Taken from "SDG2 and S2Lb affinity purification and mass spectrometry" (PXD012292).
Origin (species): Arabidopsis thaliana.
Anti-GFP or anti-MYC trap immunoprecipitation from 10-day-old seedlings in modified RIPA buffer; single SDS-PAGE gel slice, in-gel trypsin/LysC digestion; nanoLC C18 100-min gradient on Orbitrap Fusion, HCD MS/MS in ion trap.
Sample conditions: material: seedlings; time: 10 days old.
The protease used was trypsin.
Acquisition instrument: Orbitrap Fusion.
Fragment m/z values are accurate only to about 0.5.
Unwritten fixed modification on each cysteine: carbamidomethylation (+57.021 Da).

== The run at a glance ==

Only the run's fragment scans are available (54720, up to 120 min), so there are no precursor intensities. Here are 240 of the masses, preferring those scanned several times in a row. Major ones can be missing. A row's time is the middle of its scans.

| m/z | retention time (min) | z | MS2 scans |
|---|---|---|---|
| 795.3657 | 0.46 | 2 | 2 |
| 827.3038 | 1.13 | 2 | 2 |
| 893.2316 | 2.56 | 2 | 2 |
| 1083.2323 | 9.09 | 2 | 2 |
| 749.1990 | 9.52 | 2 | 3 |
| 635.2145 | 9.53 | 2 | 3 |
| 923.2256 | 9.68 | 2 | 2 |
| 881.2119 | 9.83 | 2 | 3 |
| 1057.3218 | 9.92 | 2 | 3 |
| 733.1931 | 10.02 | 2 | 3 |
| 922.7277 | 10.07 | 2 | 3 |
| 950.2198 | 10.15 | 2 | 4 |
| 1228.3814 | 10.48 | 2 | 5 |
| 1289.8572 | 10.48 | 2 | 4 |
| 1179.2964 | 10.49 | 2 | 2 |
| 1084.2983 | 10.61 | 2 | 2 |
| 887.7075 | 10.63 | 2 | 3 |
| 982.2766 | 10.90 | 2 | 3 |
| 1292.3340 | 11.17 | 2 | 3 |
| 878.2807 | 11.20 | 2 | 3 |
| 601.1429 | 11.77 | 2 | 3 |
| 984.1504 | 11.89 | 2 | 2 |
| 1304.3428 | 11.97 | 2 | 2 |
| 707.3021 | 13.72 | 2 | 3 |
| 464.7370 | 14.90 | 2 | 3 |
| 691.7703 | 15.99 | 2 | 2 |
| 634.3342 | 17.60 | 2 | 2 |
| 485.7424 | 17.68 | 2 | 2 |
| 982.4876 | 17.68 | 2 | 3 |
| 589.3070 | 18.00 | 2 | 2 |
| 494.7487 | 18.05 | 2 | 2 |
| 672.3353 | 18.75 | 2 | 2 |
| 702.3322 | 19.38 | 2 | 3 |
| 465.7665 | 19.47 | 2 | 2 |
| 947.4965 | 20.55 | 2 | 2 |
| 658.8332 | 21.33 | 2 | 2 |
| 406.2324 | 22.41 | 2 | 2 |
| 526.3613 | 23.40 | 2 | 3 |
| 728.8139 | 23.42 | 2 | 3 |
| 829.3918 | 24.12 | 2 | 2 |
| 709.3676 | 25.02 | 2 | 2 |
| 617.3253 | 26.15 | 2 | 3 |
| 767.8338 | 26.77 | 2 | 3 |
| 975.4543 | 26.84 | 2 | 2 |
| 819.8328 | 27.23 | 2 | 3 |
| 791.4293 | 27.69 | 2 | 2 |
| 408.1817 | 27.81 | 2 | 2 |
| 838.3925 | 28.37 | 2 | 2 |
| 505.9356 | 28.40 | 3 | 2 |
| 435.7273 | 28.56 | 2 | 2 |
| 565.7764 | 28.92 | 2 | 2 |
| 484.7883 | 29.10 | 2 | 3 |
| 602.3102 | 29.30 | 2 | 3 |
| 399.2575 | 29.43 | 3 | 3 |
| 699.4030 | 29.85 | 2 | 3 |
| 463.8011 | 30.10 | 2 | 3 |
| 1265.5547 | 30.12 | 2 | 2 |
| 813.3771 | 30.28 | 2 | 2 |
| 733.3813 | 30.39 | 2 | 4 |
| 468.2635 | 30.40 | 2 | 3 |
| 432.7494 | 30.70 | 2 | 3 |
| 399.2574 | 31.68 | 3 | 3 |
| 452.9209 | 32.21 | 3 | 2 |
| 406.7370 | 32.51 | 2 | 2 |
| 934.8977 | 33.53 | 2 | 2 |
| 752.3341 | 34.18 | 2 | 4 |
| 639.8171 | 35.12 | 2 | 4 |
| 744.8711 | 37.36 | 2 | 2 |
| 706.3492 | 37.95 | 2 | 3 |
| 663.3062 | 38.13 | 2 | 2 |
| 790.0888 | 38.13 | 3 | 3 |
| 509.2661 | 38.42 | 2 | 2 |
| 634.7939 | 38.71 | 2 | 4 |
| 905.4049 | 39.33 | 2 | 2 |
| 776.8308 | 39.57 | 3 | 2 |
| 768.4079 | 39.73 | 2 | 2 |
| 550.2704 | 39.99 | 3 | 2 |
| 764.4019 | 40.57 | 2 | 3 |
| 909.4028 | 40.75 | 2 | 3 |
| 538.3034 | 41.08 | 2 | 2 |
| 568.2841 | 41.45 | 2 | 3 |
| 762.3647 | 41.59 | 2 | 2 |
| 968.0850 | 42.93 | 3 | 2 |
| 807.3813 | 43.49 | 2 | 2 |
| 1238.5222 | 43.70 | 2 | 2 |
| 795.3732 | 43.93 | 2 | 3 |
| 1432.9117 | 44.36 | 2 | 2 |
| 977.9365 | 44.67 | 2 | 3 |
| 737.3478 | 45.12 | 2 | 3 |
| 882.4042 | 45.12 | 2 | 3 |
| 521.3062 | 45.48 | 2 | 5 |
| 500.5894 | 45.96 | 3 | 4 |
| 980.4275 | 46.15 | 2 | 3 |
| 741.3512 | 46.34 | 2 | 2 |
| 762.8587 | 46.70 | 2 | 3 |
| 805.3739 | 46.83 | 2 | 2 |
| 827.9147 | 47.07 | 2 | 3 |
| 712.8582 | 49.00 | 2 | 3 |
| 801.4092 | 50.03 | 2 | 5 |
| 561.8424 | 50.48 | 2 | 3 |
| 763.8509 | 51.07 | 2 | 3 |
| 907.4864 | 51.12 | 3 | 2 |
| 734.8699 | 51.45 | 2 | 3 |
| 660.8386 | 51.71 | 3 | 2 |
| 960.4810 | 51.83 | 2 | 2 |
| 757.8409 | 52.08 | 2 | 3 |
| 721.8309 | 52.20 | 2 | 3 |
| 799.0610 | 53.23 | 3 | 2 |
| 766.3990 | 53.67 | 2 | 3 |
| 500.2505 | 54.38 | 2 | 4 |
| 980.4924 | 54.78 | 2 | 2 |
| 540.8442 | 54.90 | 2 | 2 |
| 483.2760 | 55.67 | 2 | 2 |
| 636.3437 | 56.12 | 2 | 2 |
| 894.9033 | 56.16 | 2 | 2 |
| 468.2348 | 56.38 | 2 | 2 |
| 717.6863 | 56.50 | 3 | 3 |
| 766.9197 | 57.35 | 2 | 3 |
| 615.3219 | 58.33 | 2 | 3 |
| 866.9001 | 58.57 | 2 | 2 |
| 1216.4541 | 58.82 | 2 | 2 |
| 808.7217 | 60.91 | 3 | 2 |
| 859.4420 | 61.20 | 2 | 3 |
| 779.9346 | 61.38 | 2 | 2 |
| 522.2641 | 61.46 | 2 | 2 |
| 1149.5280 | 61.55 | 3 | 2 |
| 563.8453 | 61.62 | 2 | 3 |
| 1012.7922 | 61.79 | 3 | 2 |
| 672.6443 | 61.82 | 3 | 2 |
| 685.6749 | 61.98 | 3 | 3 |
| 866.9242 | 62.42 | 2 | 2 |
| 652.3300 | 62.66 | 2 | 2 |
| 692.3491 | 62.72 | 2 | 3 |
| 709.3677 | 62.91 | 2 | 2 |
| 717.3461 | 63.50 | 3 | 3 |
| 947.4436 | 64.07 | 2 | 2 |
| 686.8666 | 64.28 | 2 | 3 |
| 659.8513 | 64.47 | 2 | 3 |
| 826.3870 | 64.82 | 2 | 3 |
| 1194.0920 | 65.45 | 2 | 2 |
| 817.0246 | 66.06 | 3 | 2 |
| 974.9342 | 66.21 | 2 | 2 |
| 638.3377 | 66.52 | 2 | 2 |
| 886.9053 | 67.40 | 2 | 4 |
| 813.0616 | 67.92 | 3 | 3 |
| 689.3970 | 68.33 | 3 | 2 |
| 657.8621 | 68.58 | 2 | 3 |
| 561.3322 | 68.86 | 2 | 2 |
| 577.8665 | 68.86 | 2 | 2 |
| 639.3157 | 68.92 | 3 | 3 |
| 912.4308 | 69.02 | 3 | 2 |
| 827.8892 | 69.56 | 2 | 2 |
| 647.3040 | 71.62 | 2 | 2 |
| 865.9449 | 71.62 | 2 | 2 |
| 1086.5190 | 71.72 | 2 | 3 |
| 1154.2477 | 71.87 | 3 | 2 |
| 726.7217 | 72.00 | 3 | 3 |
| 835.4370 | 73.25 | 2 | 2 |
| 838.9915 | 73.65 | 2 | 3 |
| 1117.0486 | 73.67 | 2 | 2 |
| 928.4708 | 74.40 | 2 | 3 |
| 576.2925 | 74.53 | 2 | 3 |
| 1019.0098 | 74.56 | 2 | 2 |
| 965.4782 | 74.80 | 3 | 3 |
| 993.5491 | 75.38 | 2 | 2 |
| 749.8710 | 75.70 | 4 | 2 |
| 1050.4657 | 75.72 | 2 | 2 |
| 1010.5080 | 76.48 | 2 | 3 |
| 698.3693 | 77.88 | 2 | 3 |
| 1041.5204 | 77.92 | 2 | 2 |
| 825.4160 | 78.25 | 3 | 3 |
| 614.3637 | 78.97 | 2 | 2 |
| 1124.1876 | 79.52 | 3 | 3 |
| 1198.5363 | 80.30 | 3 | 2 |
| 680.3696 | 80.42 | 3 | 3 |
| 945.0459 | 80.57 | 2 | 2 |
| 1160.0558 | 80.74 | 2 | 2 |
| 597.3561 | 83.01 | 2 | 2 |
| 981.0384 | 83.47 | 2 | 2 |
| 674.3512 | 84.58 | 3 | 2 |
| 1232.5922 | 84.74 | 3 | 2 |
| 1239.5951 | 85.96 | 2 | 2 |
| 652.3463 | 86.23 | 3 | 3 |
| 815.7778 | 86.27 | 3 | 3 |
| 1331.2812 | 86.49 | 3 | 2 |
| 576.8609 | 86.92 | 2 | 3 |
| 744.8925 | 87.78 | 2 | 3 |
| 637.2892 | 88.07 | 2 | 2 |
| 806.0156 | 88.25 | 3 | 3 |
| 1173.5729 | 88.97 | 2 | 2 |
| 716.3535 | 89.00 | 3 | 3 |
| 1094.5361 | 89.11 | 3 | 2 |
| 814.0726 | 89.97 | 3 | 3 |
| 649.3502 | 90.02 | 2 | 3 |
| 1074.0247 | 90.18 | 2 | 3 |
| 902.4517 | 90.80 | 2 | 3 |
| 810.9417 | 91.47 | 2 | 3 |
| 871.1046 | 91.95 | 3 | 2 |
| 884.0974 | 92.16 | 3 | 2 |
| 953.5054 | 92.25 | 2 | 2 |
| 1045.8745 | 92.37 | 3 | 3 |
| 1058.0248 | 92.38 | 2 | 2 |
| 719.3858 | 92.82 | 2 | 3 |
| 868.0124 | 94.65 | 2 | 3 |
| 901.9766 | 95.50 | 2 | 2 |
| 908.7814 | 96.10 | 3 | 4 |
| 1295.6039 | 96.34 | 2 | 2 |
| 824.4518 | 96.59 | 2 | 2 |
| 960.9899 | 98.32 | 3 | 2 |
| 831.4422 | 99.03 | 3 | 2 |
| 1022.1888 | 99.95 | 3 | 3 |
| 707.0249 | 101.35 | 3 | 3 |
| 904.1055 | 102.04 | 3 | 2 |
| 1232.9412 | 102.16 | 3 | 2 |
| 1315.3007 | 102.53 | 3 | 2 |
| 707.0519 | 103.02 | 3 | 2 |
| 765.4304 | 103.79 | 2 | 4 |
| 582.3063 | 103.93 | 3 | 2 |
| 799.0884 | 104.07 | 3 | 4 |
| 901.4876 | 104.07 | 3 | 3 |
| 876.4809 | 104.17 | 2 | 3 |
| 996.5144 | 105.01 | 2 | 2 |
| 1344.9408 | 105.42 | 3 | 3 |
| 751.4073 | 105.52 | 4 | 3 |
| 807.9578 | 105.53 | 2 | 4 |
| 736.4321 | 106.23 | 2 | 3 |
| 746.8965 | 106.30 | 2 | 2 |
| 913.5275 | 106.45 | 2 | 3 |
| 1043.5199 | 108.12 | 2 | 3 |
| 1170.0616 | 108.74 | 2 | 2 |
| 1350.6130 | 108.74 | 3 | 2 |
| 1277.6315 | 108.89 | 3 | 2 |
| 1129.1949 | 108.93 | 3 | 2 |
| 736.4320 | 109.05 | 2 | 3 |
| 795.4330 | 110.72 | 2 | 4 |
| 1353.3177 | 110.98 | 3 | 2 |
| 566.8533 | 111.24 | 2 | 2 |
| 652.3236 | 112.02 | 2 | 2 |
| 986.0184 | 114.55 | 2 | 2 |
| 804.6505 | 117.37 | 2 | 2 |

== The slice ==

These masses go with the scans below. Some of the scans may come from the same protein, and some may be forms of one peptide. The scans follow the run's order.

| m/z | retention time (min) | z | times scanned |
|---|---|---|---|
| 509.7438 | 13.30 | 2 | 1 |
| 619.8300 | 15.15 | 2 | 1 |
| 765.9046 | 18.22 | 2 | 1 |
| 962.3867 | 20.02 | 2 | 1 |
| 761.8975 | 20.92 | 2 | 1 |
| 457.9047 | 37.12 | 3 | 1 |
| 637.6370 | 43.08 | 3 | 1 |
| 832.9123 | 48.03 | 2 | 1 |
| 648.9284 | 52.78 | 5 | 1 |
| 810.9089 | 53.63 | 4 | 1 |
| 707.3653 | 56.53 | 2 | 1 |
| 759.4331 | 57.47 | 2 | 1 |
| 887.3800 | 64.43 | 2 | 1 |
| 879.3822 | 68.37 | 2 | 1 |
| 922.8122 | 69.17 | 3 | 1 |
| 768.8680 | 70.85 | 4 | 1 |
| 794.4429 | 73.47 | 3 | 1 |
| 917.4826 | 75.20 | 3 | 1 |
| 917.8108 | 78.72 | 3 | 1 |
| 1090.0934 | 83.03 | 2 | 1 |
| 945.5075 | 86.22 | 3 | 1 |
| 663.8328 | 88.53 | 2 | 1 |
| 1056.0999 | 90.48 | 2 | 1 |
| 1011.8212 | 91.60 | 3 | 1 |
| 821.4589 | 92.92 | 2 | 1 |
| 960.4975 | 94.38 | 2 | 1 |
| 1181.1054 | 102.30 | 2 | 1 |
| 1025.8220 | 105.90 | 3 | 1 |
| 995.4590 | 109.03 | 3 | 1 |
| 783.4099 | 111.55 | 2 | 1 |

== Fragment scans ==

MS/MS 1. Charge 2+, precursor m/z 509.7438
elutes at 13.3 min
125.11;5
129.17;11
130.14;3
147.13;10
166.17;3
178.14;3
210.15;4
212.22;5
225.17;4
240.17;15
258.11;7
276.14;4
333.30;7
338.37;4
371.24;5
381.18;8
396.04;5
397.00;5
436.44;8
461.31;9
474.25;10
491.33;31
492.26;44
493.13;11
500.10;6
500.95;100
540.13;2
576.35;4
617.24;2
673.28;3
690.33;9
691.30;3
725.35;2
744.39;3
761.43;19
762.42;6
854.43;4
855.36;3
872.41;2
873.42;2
Interpreted peaks: y1 +K 147.13; y2 +E 276.14; y3 +G 333.30; y4 +K 461.31; y5 +D 576.35; y6 +N 690.33; y7 +A 761.43; y7(2+) 381.18; b2 +EQ 258.11; y1-H2O 129.17; y6-NH3 673.28; y7-NH3 744.39; y8-H2O(2+) 436.44; b2-H2O 240.17; b7-H2O 725.35; b8-H2O 854.43; p-H2O(2+) 500.95; y6 M+1 691.30; y7 M+1 762.42
Call: EQANDKGEK (0.99)
Source protein: Ferredoxin--NADP reductase, leaf isozyme 2, chloroplastic (LFNR2, Q8W493)

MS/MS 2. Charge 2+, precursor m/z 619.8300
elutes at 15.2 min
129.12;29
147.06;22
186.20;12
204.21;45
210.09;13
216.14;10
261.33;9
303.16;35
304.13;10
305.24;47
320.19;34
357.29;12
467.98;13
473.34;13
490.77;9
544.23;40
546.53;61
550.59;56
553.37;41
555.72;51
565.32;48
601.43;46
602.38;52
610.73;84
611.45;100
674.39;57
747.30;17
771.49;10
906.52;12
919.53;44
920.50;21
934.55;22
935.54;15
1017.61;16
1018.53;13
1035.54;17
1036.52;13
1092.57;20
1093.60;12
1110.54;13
Interpreted peaks: y1 +K 147.06; y2 +G 204.21; y3 +T 305.24; y5 +PY 565.32; y8 +PKE 919.53; b2 +YR 320.19; b5 +PKE 674.39; b6 +P 771.49; b7 +Y 934.55; b7(2+) 467.98; b8 +T 1035.54; b9 +G 1092.57; y1-H2O 129.12; y2-H2O 186.20; b2-NH3 303.16; b8-H2O 1017.61; a7 906.52; p-H2O(2+) 610.73; y8 M+1 920.50; b7 M+1 935.54; b8 M+1 1036.52; b9 M+1 1093.60
Call: YRPKEPYTGK (0.99)
Source protein: Ferredoxin--NADP reductase, leaf isozyme 2, chloroplastic (LFNR2, Q8W493)

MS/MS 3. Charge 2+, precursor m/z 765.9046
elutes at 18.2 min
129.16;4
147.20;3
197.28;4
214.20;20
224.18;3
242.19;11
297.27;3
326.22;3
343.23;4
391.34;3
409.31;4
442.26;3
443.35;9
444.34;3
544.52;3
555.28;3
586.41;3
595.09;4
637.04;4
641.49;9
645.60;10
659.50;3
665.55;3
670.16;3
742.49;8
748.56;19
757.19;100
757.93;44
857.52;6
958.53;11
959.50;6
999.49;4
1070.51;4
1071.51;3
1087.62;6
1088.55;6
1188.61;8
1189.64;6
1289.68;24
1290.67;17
Interpreted peaks: y1 +K 147.20; y4 +PAK 443.35; y6 +PT 641.49; y7 +T 742.49; y8 +D 857.52; y9 +T 958.53; y10 +E 1087.62; y11 +T 1188.61; y11(2+) 595.09; y12 +T 1289.68; y12(2+) 645.60; b2 +QI 242.19; b3 +T 343.23; b10 1088.55; y1-H2O 129.16; b2-H2O 224.18; b3-NH3 326.22; b5-H2O 555.28; a2 214.20; p-H2O(2+) 757.19; y11 M+1 1189.64; y12 M+1 1290.67
Call: QITTETDTPTPAKK (0.99)
Source protein: Ferredoxin--NADP reductase, leaf isozyme 2, chloroplastic (LFNR2, Q8W493)

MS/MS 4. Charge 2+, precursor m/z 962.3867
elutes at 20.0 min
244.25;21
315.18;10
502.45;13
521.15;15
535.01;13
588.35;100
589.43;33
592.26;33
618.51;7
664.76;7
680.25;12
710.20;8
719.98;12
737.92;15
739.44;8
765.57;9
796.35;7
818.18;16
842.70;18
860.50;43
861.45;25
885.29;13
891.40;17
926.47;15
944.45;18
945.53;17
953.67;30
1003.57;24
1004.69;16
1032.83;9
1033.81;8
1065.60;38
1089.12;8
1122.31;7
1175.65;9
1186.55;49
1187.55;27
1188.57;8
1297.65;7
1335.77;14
Interpreted peaks: y2 +PK 244.25; y3 +A 315.18; y11 1186.55; b5 521.15; y12-H2O(2+) 664.76; a7 710.20; y14(2+) or b7 737.92; y15(2+) or b8-NH3 818.18; p-H2O(2+) 953.67; y11 M+1 1187.55
Call: SDSCAGCPNQEACATAPK (0.90)
Source protein: Cytosolic Fe-S cluster assembly factor NBP35 (NBP35, Q8H1Q2)

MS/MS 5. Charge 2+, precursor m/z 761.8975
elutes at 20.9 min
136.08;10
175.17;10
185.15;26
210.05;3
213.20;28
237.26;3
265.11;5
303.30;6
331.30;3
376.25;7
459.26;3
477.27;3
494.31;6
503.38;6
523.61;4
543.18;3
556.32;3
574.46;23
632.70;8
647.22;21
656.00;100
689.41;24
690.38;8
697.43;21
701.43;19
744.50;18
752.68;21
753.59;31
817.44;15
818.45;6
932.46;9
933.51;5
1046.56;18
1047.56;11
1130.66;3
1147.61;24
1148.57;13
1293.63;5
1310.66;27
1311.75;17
Interpreted peaks: y2 +GV 175.17; y3 +K 303.30; y5 +TV 503.38; y7 +GE 689.41; y8 +Q 817.44; y9 +D 932.46; y10 +N 1046.56; y11 +T 1147.61; y12 +Y 1310.66; y12(2+) 656.00; b2 +LV 213.20; b3 +Y 376.25; b4 +T 477.27; y11-NH3 1130.66; y12-NH3 1293.63; b4-H2O 459.26; a2 185.15; y11(2+) or b5-NH3 574.46; p-H2O(2+) 752.68; imm(Y) 136.08; y7 M+1 690.38; y8 M+1 818.45; y9 M+1 933.51; y10 M+1 1047.56; y11 M+1 1148.57; y12 M+1 1311.75
Call: LVYTNDQGETVKGV (0.90)
Source protein: Ferredoxin--NADP reductase, leaf isozyme 2, chloroplastic (LFNR2, Q8W493)

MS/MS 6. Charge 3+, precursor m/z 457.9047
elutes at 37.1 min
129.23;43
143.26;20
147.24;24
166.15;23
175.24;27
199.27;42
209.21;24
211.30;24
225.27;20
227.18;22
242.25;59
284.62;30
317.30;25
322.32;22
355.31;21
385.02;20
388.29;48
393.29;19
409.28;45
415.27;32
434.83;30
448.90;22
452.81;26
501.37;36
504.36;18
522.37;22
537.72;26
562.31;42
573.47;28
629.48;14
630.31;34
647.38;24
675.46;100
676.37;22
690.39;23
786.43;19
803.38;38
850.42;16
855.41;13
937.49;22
Interpreted peaks: y1 +R 175.24; y2 +F 322.32; y3 +S 409.28; y4 +L 522.37; y8 937.49; y9(2+) +H 537.72; y10(2+) +A 573.47; y11(2+) +L 630.31; b2 +LL 227.18; b8 850.42; y4-H2O 504.36; b2-H2O 209.21; a2 199.27
Call: LLAHANDDLSFR (0.99)
Source protein: Uncharacterized protein (AN1_LOCUS1855, A0A654EBN1)

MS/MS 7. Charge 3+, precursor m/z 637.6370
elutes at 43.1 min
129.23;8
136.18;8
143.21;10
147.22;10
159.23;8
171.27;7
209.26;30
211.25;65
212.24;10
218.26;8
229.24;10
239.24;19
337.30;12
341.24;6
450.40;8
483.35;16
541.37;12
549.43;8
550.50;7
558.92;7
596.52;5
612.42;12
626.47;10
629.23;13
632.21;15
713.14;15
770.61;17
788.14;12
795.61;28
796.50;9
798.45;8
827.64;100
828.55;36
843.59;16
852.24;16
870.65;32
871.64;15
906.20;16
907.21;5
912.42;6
Interpreted peaks: y1 +K 147.22; y4 +HEQ 541.37; y5 +A 612.42; y6 +W 798.45; y7 +N 912.42; y9(2+) +GF 558.92; y13(2+) 788.14; y14(2+) +Q 852.24; b2 +AH 209.26; b3 +Q 337.30; b4 +L 450.40; b5 +V 549.43; b7 +MD 795.61; y1-H2O 129.23; imm(W) 159.23; b7 M+1 796.50
Call: AHQLVMDGFNWAHEQK (0.99)
Source protein: Serine/threonine-protein phosphatase PP2A-4 catalytic subunit (PP2A4, P48578)

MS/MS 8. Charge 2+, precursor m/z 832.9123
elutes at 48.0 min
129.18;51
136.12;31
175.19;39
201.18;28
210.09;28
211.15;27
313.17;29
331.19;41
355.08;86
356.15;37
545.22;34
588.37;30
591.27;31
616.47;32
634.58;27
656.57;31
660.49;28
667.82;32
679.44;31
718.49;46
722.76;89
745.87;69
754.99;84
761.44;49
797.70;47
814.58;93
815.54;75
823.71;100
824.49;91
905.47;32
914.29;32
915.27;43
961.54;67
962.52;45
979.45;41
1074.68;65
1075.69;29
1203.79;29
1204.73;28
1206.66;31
Interpreted peaks: nothing assigned
Call: unidentified

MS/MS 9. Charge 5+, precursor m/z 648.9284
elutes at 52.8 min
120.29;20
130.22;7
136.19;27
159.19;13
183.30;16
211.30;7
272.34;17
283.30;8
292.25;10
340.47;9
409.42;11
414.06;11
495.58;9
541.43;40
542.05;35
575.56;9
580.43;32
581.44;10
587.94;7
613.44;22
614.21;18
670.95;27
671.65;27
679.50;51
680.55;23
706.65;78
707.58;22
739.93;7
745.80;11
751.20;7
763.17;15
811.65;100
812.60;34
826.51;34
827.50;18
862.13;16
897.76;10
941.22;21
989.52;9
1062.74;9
Interpreted peaks: y16(2+) 897.76; y17(2+) +S 941.22; b6 679.50; imm(F) 120.29; imm(Y) 136.19; b6 M+1 680.55
Call: EEDGFTLVNLNQSQVSFARDPYILASQAK (0.60); else anything else (0.40)
Source protein: En/Spm-like transposon protein (At2g05650, Q9SIC0), if the peptide is right

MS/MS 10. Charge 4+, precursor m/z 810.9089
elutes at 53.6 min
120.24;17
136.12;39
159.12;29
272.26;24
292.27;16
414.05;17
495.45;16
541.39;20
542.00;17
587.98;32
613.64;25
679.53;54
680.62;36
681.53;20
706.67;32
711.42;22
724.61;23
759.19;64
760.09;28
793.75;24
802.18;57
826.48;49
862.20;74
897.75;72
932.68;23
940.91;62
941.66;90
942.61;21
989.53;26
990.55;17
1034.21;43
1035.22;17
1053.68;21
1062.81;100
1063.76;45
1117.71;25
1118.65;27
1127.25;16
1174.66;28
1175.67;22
Interpreted peaks: y16(2+) 897.75; y17(2+) +S 940.91; b13(2+) 724.61; b21(2+) 1174.66; y20(2+) or b10 1118.65; imm(F) 120.24; imm(Y) 136.12
Call: EEDGFTLVNLNQSQVSFARDPYILASQAK (0.90)
Source protein: En/Spm-like transposon protein (At2g05650, Q9SIC0)

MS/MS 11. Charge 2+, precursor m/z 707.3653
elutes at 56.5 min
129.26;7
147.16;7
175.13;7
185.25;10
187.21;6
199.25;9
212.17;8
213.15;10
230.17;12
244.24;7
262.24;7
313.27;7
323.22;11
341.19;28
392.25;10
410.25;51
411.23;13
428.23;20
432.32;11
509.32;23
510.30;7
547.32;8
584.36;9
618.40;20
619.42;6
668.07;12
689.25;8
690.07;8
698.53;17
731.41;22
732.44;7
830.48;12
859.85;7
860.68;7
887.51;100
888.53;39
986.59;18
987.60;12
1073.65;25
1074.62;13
Interpreted peaks: y1 +K 147.16; y2 +D 262.24; y4 +GI 432.32; y5 +D 547.32; y6 +A 618.40; y7 +I 731.41; y8 +V 830.48; y9 +G 887.51; y10 +V 986.59; y11 +S 1073.65; b2 +(+26)-EG 213.15; b3 +Q 341.19; b4 +S 428.23; b6 +VG 584.36; y1-H2O 129.26; y2-H2O 244.24; b3-H2O 323.22; b4-H2O 410.25; b5-H2O 509.32; a2 185.25; a3 313.27; p-H2O(2+) 698.53; y6 M+1 619.42; y7 M+1 732.44; y9 M+1 888.53; y10 M+1 987.60; y11 M+1 1074.62
Call: (+26)-EGQSVGVIADGIDK (0.85); else anything else (0.15)
Source protein: Ferredoxin--NADP reductase, leaf isozyme 2, chloroplastic (LFNR2, Q8W493)

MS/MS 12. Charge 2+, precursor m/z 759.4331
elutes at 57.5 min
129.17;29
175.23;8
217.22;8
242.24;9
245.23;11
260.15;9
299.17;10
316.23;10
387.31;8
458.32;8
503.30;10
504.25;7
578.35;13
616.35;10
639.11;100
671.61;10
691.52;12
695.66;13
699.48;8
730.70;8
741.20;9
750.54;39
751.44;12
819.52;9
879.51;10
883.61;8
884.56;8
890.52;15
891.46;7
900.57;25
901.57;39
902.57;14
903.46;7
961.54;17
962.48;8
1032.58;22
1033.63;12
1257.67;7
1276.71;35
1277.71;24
Interpreted peaks: y1 +R 175.23; y5 578.35; y6 +I 691.52; y7 +Q 819.52; y8 +A 890.52; y9 +A 961.54; y10 +A 1032.58; y12 +PF 1276.71; y12(2+) 639.11; y13(2+) +L 695.66; b2 +KL 242.24; b7 699.48; y4-H2O 503.30; a4 458.32; p-H2O(2+) 750.54; y8 M+1 891.46; y9 M+1 962.48; y10 M+1 1033.63; y12 M+1 1277.71
Call: KLPFAAAQIGQAFR (0.99)
Source protein: Glycine--tRNA ligase, mitochondrial 1 (At1g29880, O23627)

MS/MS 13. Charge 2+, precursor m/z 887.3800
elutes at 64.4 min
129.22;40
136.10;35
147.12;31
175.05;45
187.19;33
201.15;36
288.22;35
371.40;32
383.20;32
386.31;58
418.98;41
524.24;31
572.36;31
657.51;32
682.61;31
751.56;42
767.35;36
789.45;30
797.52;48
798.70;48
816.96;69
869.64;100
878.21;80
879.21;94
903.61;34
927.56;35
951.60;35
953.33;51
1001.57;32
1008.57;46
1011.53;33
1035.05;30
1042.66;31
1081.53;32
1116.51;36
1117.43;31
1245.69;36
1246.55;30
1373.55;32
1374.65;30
Interpreted peaks: y1 +R 175.05; y5 767.35; y6 +W 953.33; y7 +Y 1116.51; y8 +E 1245.69; y9 +Q 1373.55; b2 +GE 187.19; b3 +T 288.22; b4-H2O 383.20; p-H2O(2+) 878.21; imm(Y) 136.10; y7 M+1 1117.43; y8 M+1 1246.55; y9 M+1 1374.65
Call: GETLQEYWW(ox)CTER (0.50); else GETLQEYW(ox)WCTER (0.20); else anything else (0.30)
The fragments leave the site open.
Source protein: Adenosylhomocysteinase 1 (SAHH1, O23255) (or a close relative), if the peptide is right

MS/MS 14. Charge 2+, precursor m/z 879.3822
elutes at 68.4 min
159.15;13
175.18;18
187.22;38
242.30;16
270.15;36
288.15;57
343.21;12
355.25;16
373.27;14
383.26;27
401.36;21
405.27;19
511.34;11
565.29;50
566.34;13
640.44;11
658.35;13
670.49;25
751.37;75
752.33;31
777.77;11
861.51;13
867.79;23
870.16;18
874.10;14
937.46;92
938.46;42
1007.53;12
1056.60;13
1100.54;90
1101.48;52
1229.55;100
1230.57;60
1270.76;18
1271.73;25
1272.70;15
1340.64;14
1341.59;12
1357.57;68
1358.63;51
Interpreted peaks: y1 +R 175.18; y3 +TE 405.27; y4 +C 565.29; y5 +W 751.37; y6 +W 937.46; y7 +Y 1100.54; y8 +E 1229.55; y9 +Q 1357.57; b2 +GE 187.22; b3 +T 288.15; b4 +L 401.36; b6 +QE 658.35; b8 +YW 1007.53; y9-NH3 1340.64; y9-H2O(2+) 670.49; b3-H2O 270.15; b4-H2O 383.26; b5-H2O 511.34; b6-H2O 640.44; a4 373.27; y4 M+1 566.34; y5 M+1 752.33; y6 M+1 938.46; y7 M+1 1101.48; y8 M+1 1230.57; y9-NH3 M+1 1341.59; y9 M+1 1358.63
Call: GETLQEYWWCTER (0.99)
Source protein: Adenosylhomocysteinase 1 (SAHH1, O23255) (or a close relative)

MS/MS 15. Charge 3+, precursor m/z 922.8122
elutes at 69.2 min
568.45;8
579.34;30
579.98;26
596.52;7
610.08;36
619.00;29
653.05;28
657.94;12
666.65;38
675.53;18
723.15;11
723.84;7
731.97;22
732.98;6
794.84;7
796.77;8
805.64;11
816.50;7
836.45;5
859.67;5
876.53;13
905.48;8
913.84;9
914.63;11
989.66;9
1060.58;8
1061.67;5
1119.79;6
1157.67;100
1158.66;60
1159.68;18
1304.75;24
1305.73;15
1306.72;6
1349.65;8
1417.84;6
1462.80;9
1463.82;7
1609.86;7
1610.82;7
Interpreted peaks: y8 876.53; y9 +I 989.66; y11 +PA 1157.67; y11(2+) 579.34; y12 +F 1304.75; y12(2+) 653.05; y13 +L 1417.84; y15(2+) +TL 816.50; b6 836.45; b9(2+) +QNG 568.45; b10(2+) +T 619.00; b11 +L 1349.65; b11(2+) 675.53; b12 +L 1462.80; b12(2+) 731.97; b13 +F 1609.86; b13(2+) 805.64; b10-H2O(2+) 610.08; b12-H2O(2+) 723.15; y11 M+1 1158.66; b12 M+1 1463.82; b13 M+1 1610.82
Call: RLYQM(ox)QQNGTLLFPAINVNDSVTK (0.90)
Source protein: Adenosylhomocysteinase 1 (SAHH1, O23255)

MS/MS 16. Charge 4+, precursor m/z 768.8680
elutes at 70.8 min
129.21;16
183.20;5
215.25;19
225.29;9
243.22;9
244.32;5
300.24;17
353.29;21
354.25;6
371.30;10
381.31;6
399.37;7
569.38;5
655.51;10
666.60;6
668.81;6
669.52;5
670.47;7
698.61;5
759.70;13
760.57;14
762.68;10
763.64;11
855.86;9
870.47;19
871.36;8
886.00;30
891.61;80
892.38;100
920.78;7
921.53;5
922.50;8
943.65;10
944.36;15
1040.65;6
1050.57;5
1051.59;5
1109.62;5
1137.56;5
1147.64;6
Interpreted peaks: y9 1137.56; y9(2+) 569.38; y16(2+) 1040.65; y1-H2O 129.21; b2-NH3 243.22; b3-NH3 300.24
Call: KMGVFQSQSDMLWSFYNPQMLPFYK (0.30); else anything else (0.70)
Source protein: Zeaxanthin epoxidase, chloroplastic (AT9943_LOCUS23288, A0A7G2FQ88), if the peptide is right

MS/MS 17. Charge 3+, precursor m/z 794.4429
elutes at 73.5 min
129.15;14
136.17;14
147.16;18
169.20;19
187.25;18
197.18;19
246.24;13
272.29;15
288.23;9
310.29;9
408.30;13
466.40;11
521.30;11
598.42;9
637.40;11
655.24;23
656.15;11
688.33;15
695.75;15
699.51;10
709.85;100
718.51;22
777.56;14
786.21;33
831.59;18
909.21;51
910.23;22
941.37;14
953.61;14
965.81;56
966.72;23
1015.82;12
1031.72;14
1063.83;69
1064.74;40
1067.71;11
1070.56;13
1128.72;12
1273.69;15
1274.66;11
Interpreted peaks: y1 +K 147.16; y2 +V 246.24; y6 699.51; y14(3+) 521.30; y17(2+) +GVV 909.21; y18(2+) +L 965.81; y20(2+) +PV 1063.83; y20(3+) 709.85; y10-NH3 1067.71; a2 or y1-H2O 129.15
Call: VGVPVLGVVENM(ox)SGLSQPLKDVK (0.90)
Source protein: Cytosolic Fe-S cluster assembly factor NBP35 (NBP35, Q8H1Q2)

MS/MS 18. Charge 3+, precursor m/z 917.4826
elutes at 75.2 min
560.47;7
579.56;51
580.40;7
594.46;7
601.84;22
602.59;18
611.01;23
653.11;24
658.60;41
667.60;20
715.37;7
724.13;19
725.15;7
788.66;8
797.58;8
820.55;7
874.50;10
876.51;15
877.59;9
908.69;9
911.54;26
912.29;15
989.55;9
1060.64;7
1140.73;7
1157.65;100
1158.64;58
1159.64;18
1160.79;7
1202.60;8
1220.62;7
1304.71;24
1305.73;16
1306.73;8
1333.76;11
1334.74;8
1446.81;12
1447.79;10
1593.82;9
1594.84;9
Against scan 15, the neutral mass is about 15.99 Da lighter. Recurring here: scan 15's y8, y9, y11, y11(2+), y12 and y12(2+). Moved by the same mass, divided by the ion's charge: scan 15's b6 to 820.55, b9(2+) to 560.47, b10(2+) to 611.01, b11 to 1333.76, b11(2+) to 667.60.
Interpreted peaks: y8 876.51; y9 +I 989.55; y10 +A 1060.64; y11 +P 1157.65; y11(2+) 579.56; y12 +F 1304.71; y12(2+) 653.11; b6 820.55; b9(2+) +QNG 560.47; b10 +T 1220.62; b10(2+) 611.01; b11 +L 1333.76; b11(2+) 667.60; b12 +L 1446.81; b12(2+) 724.13; b13 +F 1593.82; b13(2+) 797.58; y11-NH3 1140.73; b11-H2O(2+) 658.60; b13-H2O(2+) 788.66; b21(2+) or b10-H2O 1202.60; p-H2O(3+) 911.54; y8 M+1 877.59; y11 M+1 1158.64; b11 M+1 1334.74; b12 M+1 1447.79; b13 M+1 1594.84
Call: RLYQMQQNGTLLFPAINVNDSVTK (0.99)
Source protein: Adenosylhomocysteinase 1 (SAHH1, O23255)

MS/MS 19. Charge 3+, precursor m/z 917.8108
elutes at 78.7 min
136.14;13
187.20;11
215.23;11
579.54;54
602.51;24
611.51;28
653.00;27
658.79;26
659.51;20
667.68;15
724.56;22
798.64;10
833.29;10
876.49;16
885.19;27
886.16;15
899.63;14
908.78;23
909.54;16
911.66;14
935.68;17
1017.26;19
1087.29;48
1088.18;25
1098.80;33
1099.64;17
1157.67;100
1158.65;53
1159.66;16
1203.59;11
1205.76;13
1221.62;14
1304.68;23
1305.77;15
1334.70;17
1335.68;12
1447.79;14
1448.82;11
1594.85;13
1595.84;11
Compared with scan 18, the neutral mass is about 0.98 Da heavier. The peaks in common include that scan's b12(2+), y8, y11, y11(2+), y12 and y12(2+).
Interpreted peaks: y8 876.49; y11 +PAI 1157.67; y11(2+) 579.54; y12 +F 1304.68; y12(2+) 653.00; b10 1221.62; b10(2+) 611.51; b11 +L 1334.70; b12 +L 1447.79; b12(2+) 724.56; b13 +F 1594.85; y20-H2O(2+) 1087.29; b10-H2O or b21(2+) 1203.59; imm(Y) 136.14; y11 M+1 1158.65; y12 M+1 1305.77; b11 M+1 1335.68; b12 M+1 1448.82; b13 M+1 1595.84
Call: RLYQMQQN(deam)GTLLFPAINVNDSVTK (0.75); else anything else (0.25)
Source protein: Adenosylhomocysteinase 1 (SAHH1, O23255), if the peptide is right

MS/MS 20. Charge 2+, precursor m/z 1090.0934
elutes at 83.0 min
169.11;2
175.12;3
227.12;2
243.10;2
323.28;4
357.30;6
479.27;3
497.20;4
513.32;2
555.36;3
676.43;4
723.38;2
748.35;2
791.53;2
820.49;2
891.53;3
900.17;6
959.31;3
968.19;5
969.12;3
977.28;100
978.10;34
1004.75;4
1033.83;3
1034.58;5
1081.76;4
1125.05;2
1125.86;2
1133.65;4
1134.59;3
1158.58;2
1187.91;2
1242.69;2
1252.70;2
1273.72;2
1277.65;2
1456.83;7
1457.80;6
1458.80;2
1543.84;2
Interpreted peaks: y1 +R 175.12; y4 +PQI 513.32; y5 +Y 676.43; y6 +D 791.53; y8 +QD 1034.58; y9 +V 1133.65; y12 +PLL 1456.83; y13 +S 1543.84; y16(2+) +PAS 900.17; y18(2+) +PG 977.28; y19(2+) +L 1033.83; b2 +LL 227.12; b8 723.38; b9 +P 820.49; b13 1273.72; y18-H2O(2+) 968.19; y9 M+1 1134.59; y12 M+1 1457.80
Call: LLPGPASSPLLVQDDYPQIR (0.99)
Source protein: Amine oxidase [copper-containing] alpha 2, peroxisomal (CuAOalpha2, F4IAX0)

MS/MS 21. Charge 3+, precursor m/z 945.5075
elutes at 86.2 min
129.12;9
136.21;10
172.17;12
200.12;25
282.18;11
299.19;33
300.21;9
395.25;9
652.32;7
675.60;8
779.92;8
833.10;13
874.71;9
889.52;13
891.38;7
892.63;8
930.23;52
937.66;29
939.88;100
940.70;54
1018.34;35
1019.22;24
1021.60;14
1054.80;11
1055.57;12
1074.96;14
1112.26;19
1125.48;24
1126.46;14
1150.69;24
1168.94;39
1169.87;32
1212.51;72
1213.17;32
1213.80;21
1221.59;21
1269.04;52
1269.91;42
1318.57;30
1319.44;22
Interpreted peaks: y11 1221.59; y12(2+) +K 675.60; y14(2+) +WE 833.10; y15(2+) +I 889.52; y18(2+) +GSL 1018.34; y19(2+) +L 1074.96; y20(2+) +T 1125.48; y21(2+) +S 1168.94; y22(2+) +S 1212.51; y23(2+) +L 1269.04; y24(2+) +V 1318.57; b2 +QA 200.12; b3 +V 299.19; y1-H2O 129.12; b3-NH3 282.18; b4-NH3 395.25; a2 172.17; p-H2O(3+) 939.88
Call: QAVLSSTLGSLIWEKPTSTDFNQLAK (0.90)
Source protein: 2-oxoadipate dioxygenase/decarboxylase (AT9943_LOCUS2270, A0A7G2DTF4)

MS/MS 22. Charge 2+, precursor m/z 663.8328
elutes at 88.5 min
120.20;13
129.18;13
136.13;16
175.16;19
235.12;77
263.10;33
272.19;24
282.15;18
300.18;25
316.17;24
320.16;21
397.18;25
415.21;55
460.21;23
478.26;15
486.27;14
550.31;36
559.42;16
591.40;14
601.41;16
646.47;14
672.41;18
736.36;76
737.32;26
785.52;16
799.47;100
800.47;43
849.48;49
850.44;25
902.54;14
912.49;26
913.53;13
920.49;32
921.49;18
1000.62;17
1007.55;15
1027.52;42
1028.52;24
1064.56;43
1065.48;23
Interpreted peaks: y7 799.47; y8 +L 912.49; y9 +D 1027.52; b3 +(ac)-GSL 300.18; b4 +D 415.21; y1-H2O 129.18; b3-H2O 282.15; b4-H2O 397.18; a3 272.19; imm(F) 120.20; imm(Y) 136.13; y7 M+1 800.47; y8 M+1 913.53; y9 M+1 1028.52
Call: (ac)-GSLDLPYASSFK (0.90)
Source protein: 2-oxoadipate dioxygenase/decarboxylase (AT9943_LOCUS2270, A0A7G2DTF4)

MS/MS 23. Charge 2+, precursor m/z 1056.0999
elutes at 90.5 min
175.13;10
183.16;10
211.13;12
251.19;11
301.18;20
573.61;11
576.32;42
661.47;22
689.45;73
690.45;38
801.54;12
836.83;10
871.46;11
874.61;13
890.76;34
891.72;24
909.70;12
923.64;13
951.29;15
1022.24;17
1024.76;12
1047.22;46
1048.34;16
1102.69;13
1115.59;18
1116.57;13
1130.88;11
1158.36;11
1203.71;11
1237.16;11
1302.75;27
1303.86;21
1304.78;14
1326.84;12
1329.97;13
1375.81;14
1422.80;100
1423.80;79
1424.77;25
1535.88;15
Interpreted peaks: y1 +R 175.13; y13 1422.80; y14 +I 1535.88; y15(2+) +H 836.83; y17(2+) +EV 951.29; b2 +IP 211.13; b5 +EVH 576.32; b6 +I 689.45; a2 183.16; a6 661.47; p-H2O(2+) 1047.22; b6 M+1 690.45; y13 M+1 1423.80
Call: IPEVHIPEEPILQLASGLR (0.80); else IPEVHIPEEPLLQLASGLR (0.10)
Mass alone cannot separate the I and L versions.
Source protein: Reticulon-like protein B1 (RTNLB1, Q9SUR3) (or a close relative)

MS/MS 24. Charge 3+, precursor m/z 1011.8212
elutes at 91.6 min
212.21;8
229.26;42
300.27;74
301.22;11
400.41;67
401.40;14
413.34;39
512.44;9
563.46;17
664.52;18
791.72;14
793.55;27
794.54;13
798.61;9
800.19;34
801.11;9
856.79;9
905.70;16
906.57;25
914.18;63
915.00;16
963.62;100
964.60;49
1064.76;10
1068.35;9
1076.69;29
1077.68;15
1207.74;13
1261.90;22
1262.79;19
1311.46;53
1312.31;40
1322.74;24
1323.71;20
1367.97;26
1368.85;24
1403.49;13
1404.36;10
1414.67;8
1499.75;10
Interpreted peaks: y4 400.41; y5 +Y 563.46; y6 +T 664.52; y7 +E 793.55; y8 +L 906.57; y9 +G 963.62; y10 +L 1076.69; y11 +M 1207.74; y12 +D 1322.74; y19(2+) 1068.35; y22(2+) +CNI 1261.90; y23(2+) +V 1311.46; y24(2+) +I 1367.97; y25(2+) +A 1403.49; b2 +NN 229.26; b3 +A 300.27; b4 +I 413.34; b5 +V 512.44; b14(2+) 800.19; b15(2+) +I 856.79; b16(2+) +D 914.18; b19(2+) +MLG 1064.76; b2-NH3 212.21; y4 M+1 401.40; y7 M+1 794.54; y9 M+1 964.60; y10 M+1 1077.68; y12 M+1 1323.71
Call: NNAIVCNIGHFDNEIDMLGLETYPGVK (0.99)
Source protein: Adenosylhomocysteinase 1 (SAHH1, O23255) (or a close relative)

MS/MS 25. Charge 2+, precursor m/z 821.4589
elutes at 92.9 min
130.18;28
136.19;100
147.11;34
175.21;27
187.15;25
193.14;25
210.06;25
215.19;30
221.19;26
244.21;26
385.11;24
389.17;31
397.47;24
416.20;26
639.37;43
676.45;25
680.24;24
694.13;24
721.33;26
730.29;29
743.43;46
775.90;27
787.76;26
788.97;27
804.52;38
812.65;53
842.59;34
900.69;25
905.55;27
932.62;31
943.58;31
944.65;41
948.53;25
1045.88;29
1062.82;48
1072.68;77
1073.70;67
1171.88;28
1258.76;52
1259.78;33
Interpreted peaks: y1 +K 147.11; y4 +VGL 416.20; y7 +TLL 743.43; y8 +V 842.59; y9 +T 943.58; y10 +E 1072.68; y11 +V 1171.88; y12 +S 1258.76; b2 +GY 221.19; y1-NH3 130.18; a2 193.14; p-H2O(2+) 812.65; imm(Y) 136.19; y10 M+1 1073.70; y12 M+1 1259.78
Call: GYYSVETVTLLVGLK (0.95)
Source protein: Serine/threonine-protein phosphatase PP2A-4 catalytic subunit (PP2A4, P48578)

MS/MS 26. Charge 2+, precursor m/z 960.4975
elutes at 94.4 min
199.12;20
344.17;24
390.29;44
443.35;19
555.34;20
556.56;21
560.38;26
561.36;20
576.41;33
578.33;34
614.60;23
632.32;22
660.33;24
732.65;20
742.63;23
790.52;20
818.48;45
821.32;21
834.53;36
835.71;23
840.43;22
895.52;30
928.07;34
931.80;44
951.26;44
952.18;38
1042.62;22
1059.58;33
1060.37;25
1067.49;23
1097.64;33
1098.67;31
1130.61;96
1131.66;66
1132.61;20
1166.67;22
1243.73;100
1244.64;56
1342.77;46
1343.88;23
Interpreted peaks: y3 +NEK 390.29; y4 +W 576.41; y6 +EL 818.48; y8 +QL 1059.58; y9 +A 1130.61; y10 +I 1243.73; y11 +V 1342.77; b5 578.33; b7 +VI 790.52; y8-NH3 1042.62; b5-H2O 560.38; b6-NH3 660.33; p-H2O(2+) 951.26; y9 M+1 1131.66; y10 M+1 1244.64; y11 M+1 1343.88
Call: SFTNQVIAQLELWNEK (0.99)
Source protein: Adenosylhomocysteinase 1 (SAHH1, O23255) (or a close relative)

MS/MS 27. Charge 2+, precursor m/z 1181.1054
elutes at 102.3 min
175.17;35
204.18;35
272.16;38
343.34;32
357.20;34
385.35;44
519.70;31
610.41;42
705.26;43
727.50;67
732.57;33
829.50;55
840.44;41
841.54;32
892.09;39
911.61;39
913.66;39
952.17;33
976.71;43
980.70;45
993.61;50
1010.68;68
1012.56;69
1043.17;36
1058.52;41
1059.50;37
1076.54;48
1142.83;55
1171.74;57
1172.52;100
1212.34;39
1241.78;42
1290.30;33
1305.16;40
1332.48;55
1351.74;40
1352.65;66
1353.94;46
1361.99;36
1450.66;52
Interpreted peaks: y8 829.50; y9 +F 976.71; y12 +MED 1351.74; y13 +V 1450.66; b3 +AAE 272.16; b4 +L 385.35; b7 +KDV 727.50; b8 +L 840.44; b9 +A 911.61; b10 +V 1010.68; b6-H2O 610.41; b10-NH3 993.61; p-H2O(2+) 1172.52
Call: AAELKDVLAVMEDFSPEQLGAK (0.90)
Source protein: Glycine--tRNA ligase, mitochondrial 1 (At1g29880, O23627)

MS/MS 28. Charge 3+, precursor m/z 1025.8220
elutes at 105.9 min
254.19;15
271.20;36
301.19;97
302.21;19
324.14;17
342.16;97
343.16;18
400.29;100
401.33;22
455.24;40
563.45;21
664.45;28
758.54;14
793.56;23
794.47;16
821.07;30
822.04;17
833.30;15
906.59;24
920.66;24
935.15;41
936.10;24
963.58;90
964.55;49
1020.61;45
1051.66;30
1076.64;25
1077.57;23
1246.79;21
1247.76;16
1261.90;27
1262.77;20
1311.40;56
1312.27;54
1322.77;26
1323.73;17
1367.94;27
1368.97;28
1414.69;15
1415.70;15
Relative to scan 24, the neutral mass is about 42.00 Da heavier. Shared peaks include scan 24's y7, y8, y9, y10, y12, y22(2+), y23(2+) and y24(2+). Shifted by that mass, divided by the ion's charge: that scan's b2 to 271.20, b3 to 342.16, b4 to 455.24, b14(2+) to 821.07, b16(2+) to 935.15.
Interpreted peaks: y4 400.29; y5 +Y 563.45; y6 +T 664.45; y7 +E 793.56; y8 +L 906.59; y9 +G 963.58; y10 +L 1076.64; y12 +DM 1322.77; y22(2+) 1261.90; y23(2+) +V 1311.40; y24(2+) +I 1367.94; b2 +(ac)-NN 271.20; b3 +A 342.16; b4 +I 455.24; b14(2+) 821.07; b16(2+) +ID 935.15; b2-NH3 254.19; b3-H2O 324.14; y4 M+1 401.33; y9 M+1 964.55; y12 M+1 1323.73
Call: (ac)-NNAIVCNIGHFDNEIDMLGLETYPGVK (0.80); else anything else (0.20)
Source protein: Adenosylhomocysteinase 1 (SAHH1, O23255) (or a close relative), if the peptide is right

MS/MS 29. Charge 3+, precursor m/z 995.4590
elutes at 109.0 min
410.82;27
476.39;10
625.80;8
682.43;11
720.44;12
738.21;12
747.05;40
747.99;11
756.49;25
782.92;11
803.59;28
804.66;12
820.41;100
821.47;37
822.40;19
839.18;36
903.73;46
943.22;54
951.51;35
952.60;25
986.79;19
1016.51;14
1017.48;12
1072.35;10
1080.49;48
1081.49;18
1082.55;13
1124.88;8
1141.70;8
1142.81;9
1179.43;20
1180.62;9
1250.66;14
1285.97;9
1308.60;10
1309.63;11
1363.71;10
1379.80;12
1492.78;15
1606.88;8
Interpreted peaks: y7 820.41; y7(2+) 410.82; y8 +M 951.51; y8(2+) 476.39; y9 +E 1080.49; y11 +EV 1308.60; y12 +A 1379.80; b11 1250.66; b11(2+) 625.80; b12 +L 1363.71; b12(2+) 682.43; b14(2+) +EL 803.59; b15(2+) +A 839.18; b16(2+) +E 903.73; y13(2+) or b13(2+) 747.05; y13 or b13 1492.78; y7 M+1 821.47; y8 M+1 952.60; y9 M+1 1081.49
Call: DMSQADFGRLELELAEVEMPGLM(ox)ACR (0.90)
Source protein: Adenosylhomocysteinase 1 (SAHH1, O23255)

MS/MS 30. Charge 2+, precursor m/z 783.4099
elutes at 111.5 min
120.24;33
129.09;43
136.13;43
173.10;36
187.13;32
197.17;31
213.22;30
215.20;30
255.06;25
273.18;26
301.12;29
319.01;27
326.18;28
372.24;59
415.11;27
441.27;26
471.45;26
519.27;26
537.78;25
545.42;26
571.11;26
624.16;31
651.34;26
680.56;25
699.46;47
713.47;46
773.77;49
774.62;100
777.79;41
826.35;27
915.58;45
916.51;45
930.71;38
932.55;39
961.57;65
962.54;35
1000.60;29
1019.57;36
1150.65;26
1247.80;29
Interpreted peaks: nothing assigned
Call: no confident match

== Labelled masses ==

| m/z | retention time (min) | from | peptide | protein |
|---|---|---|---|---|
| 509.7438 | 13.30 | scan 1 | EQANDKGEK | LFNR2 |
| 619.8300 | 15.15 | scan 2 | YRPKEPYTGK | LFNR2 |
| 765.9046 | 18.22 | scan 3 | QITTETDTPTPAKK | LFNR2 |
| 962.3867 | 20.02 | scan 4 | SDSCAGCPNQEACATAPK | NBP35 |
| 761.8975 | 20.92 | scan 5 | LVYTNDQGETVKGV | LFNR2 |
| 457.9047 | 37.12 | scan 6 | LLAHANDDLSFR | Uncharacterized protein (A0A654EBN1) |
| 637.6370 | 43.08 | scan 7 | AHQLVMDGFNWAHEQK | PP2A4 |
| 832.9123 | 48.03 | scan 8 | no label | - |
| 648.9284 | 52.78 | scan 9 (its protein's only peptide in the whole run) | EEDGFTLVNLNQSQVSFARDPYILASQAK (uncertain) | En/Spm-like transposon protein (Q9SIC0), if the peptide is right (rests on one peptide) |
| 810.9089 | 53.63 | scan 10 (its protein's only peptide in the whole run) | EEDGFTLVNLNQSQVSFARDPYILASQAK | En/Spm-like transposon protein (Q9SIC0) (rests on one peptide) |
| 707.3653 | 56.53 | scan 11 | (+26)-EGQSVGVIADGIDK | LFNR2 |
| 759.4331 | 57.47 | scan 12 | KLPFAAAQIGQAFR | At1g29880 |
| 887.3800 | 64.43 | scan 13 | GETLQEYWW(ox)CTER (uncertain) | SAHH1 (or a close relative), if the peptide is right |
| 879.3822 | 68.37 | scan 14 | GETLQEYWWCTER | SAHH1 (or a close relative) |
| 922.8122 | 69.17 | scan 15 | RLYQM(ox)QQNGTLLFPAINVNDSVTK | SAHH1 |
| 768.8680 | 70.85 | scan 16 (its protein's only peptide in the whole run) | KMGVFQSQSDMLWSFYNPQMLPFYK (only a guess) | Zeaxanthin epoxidase, chloroplastic (A0A7G2FQ88), if the peptide is right (rests on one peptide) |
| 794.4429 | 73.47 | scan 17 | VGVPVLGVVENM(ox)SGLSQPLKDVK | NBP35 |
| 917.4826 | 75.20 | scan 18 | RLYQMQQNGTLLFPAINVNDSVTK | SAHH1 |
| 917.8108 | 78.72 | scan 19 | RLYQMQQN(deam)GTLLFPAINVNDSVTK (uncertain) | SAHH1, if the peptide is right |
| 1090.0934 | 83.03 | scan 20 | LLPGPASSPLLVQDDYPQIR | CuAOalpha2 |
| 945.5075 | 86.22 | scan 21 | QAVLSSTLGSLIWEKPTSTDFNQLAK | 2-oxoadipate dioxygenase/decarboxylase (A0A7G2DTF4) |
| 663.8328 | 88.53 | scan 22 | (ac)-GSLDLPYASSFK | 2-oxoadipate dioxygenase/decarboxylase (A0A7G2DTF4) |
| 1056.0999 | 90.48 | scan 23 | IPEVHIPEEPILQLASGLR (I or L uncertain) | RTNLB1 (or a close relative) |
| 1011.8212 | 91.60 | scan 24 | NNAIVCNIGHFDNEIDMLGLETYPGVK | SAHH1 (or a close relative) |
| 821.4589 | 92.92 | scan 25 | GYYSVETVTLLVGLK | PP2A4 |
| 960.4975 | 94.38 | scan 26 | SFTNQVIAQLELWNEK | SAHH1 (or a close relative) |
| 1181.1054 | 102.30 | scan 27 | AAELKDVLAVMEDFSPEQLGAK | At1g29880 |
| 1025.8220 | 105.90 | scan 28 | (ac)-NNAIVCNIGHFDNEIDMLGLETYPGVK (uncertain) | SAHH1 (or a close relative), if the peptide is right |
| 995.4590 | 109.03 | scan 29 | DMSQADFGRLELELAEVEMPGLM(ox)ACR | SAHH1 |
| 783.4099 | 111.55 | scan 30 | no label | - |

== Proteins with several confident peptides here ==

- Scans 1, 2, 3, 5 and 11: 5 peptides of Ferredoxin--NADP reductase, leaf isozyme 2, chloroplastic (LFNR2, Q8W493). These scans cover residues 57-70, 87-96, 127-140, 173-186 and 291-299 of its 369 residues.
- Scans 4 and 17: 2 peptides of Cytosolic Fe-S cluster assembly factor NBP35 (NBP35, Q8H1Q2). These scans cover residues 25-42 and 223-245 of its 350 residues.
- Scans 7 and 25: 2 peptides of Serine/threonine-protein phosphatase PP2A-4 catalytic subunit (PP2A4, P48578). These scans cover residues 94-108 and 244-259 of its 313 residues.
- Scans 12 and 27: 2 peptides of Glycine--tRNA ligase, mitochondrial 1 (At1g29880, O23627). These scans cover residues 233-254 and 315-328 of its 729 residues.
- Scans 14, 15, 18, 24, 26 and 29: 5 peptides of Adenosylhomocysteinase 1 (SAHH1, O23255). These scans cover residues 18-43, 111-123, 212-235, 341-367 and 412-427 of its 485 residues. 3 of the peptides could also come from a close relative. Scans 13, 19 and 28 may belong here too.
- Scans 21 and 22: 2 peptides of 2-oxoadipate dioxygenase/decarboxylase (AT9943_LOCUS2270, A0A7G2DTF4). These scans cover residues 2-13 and 151-176 of its 622 residues.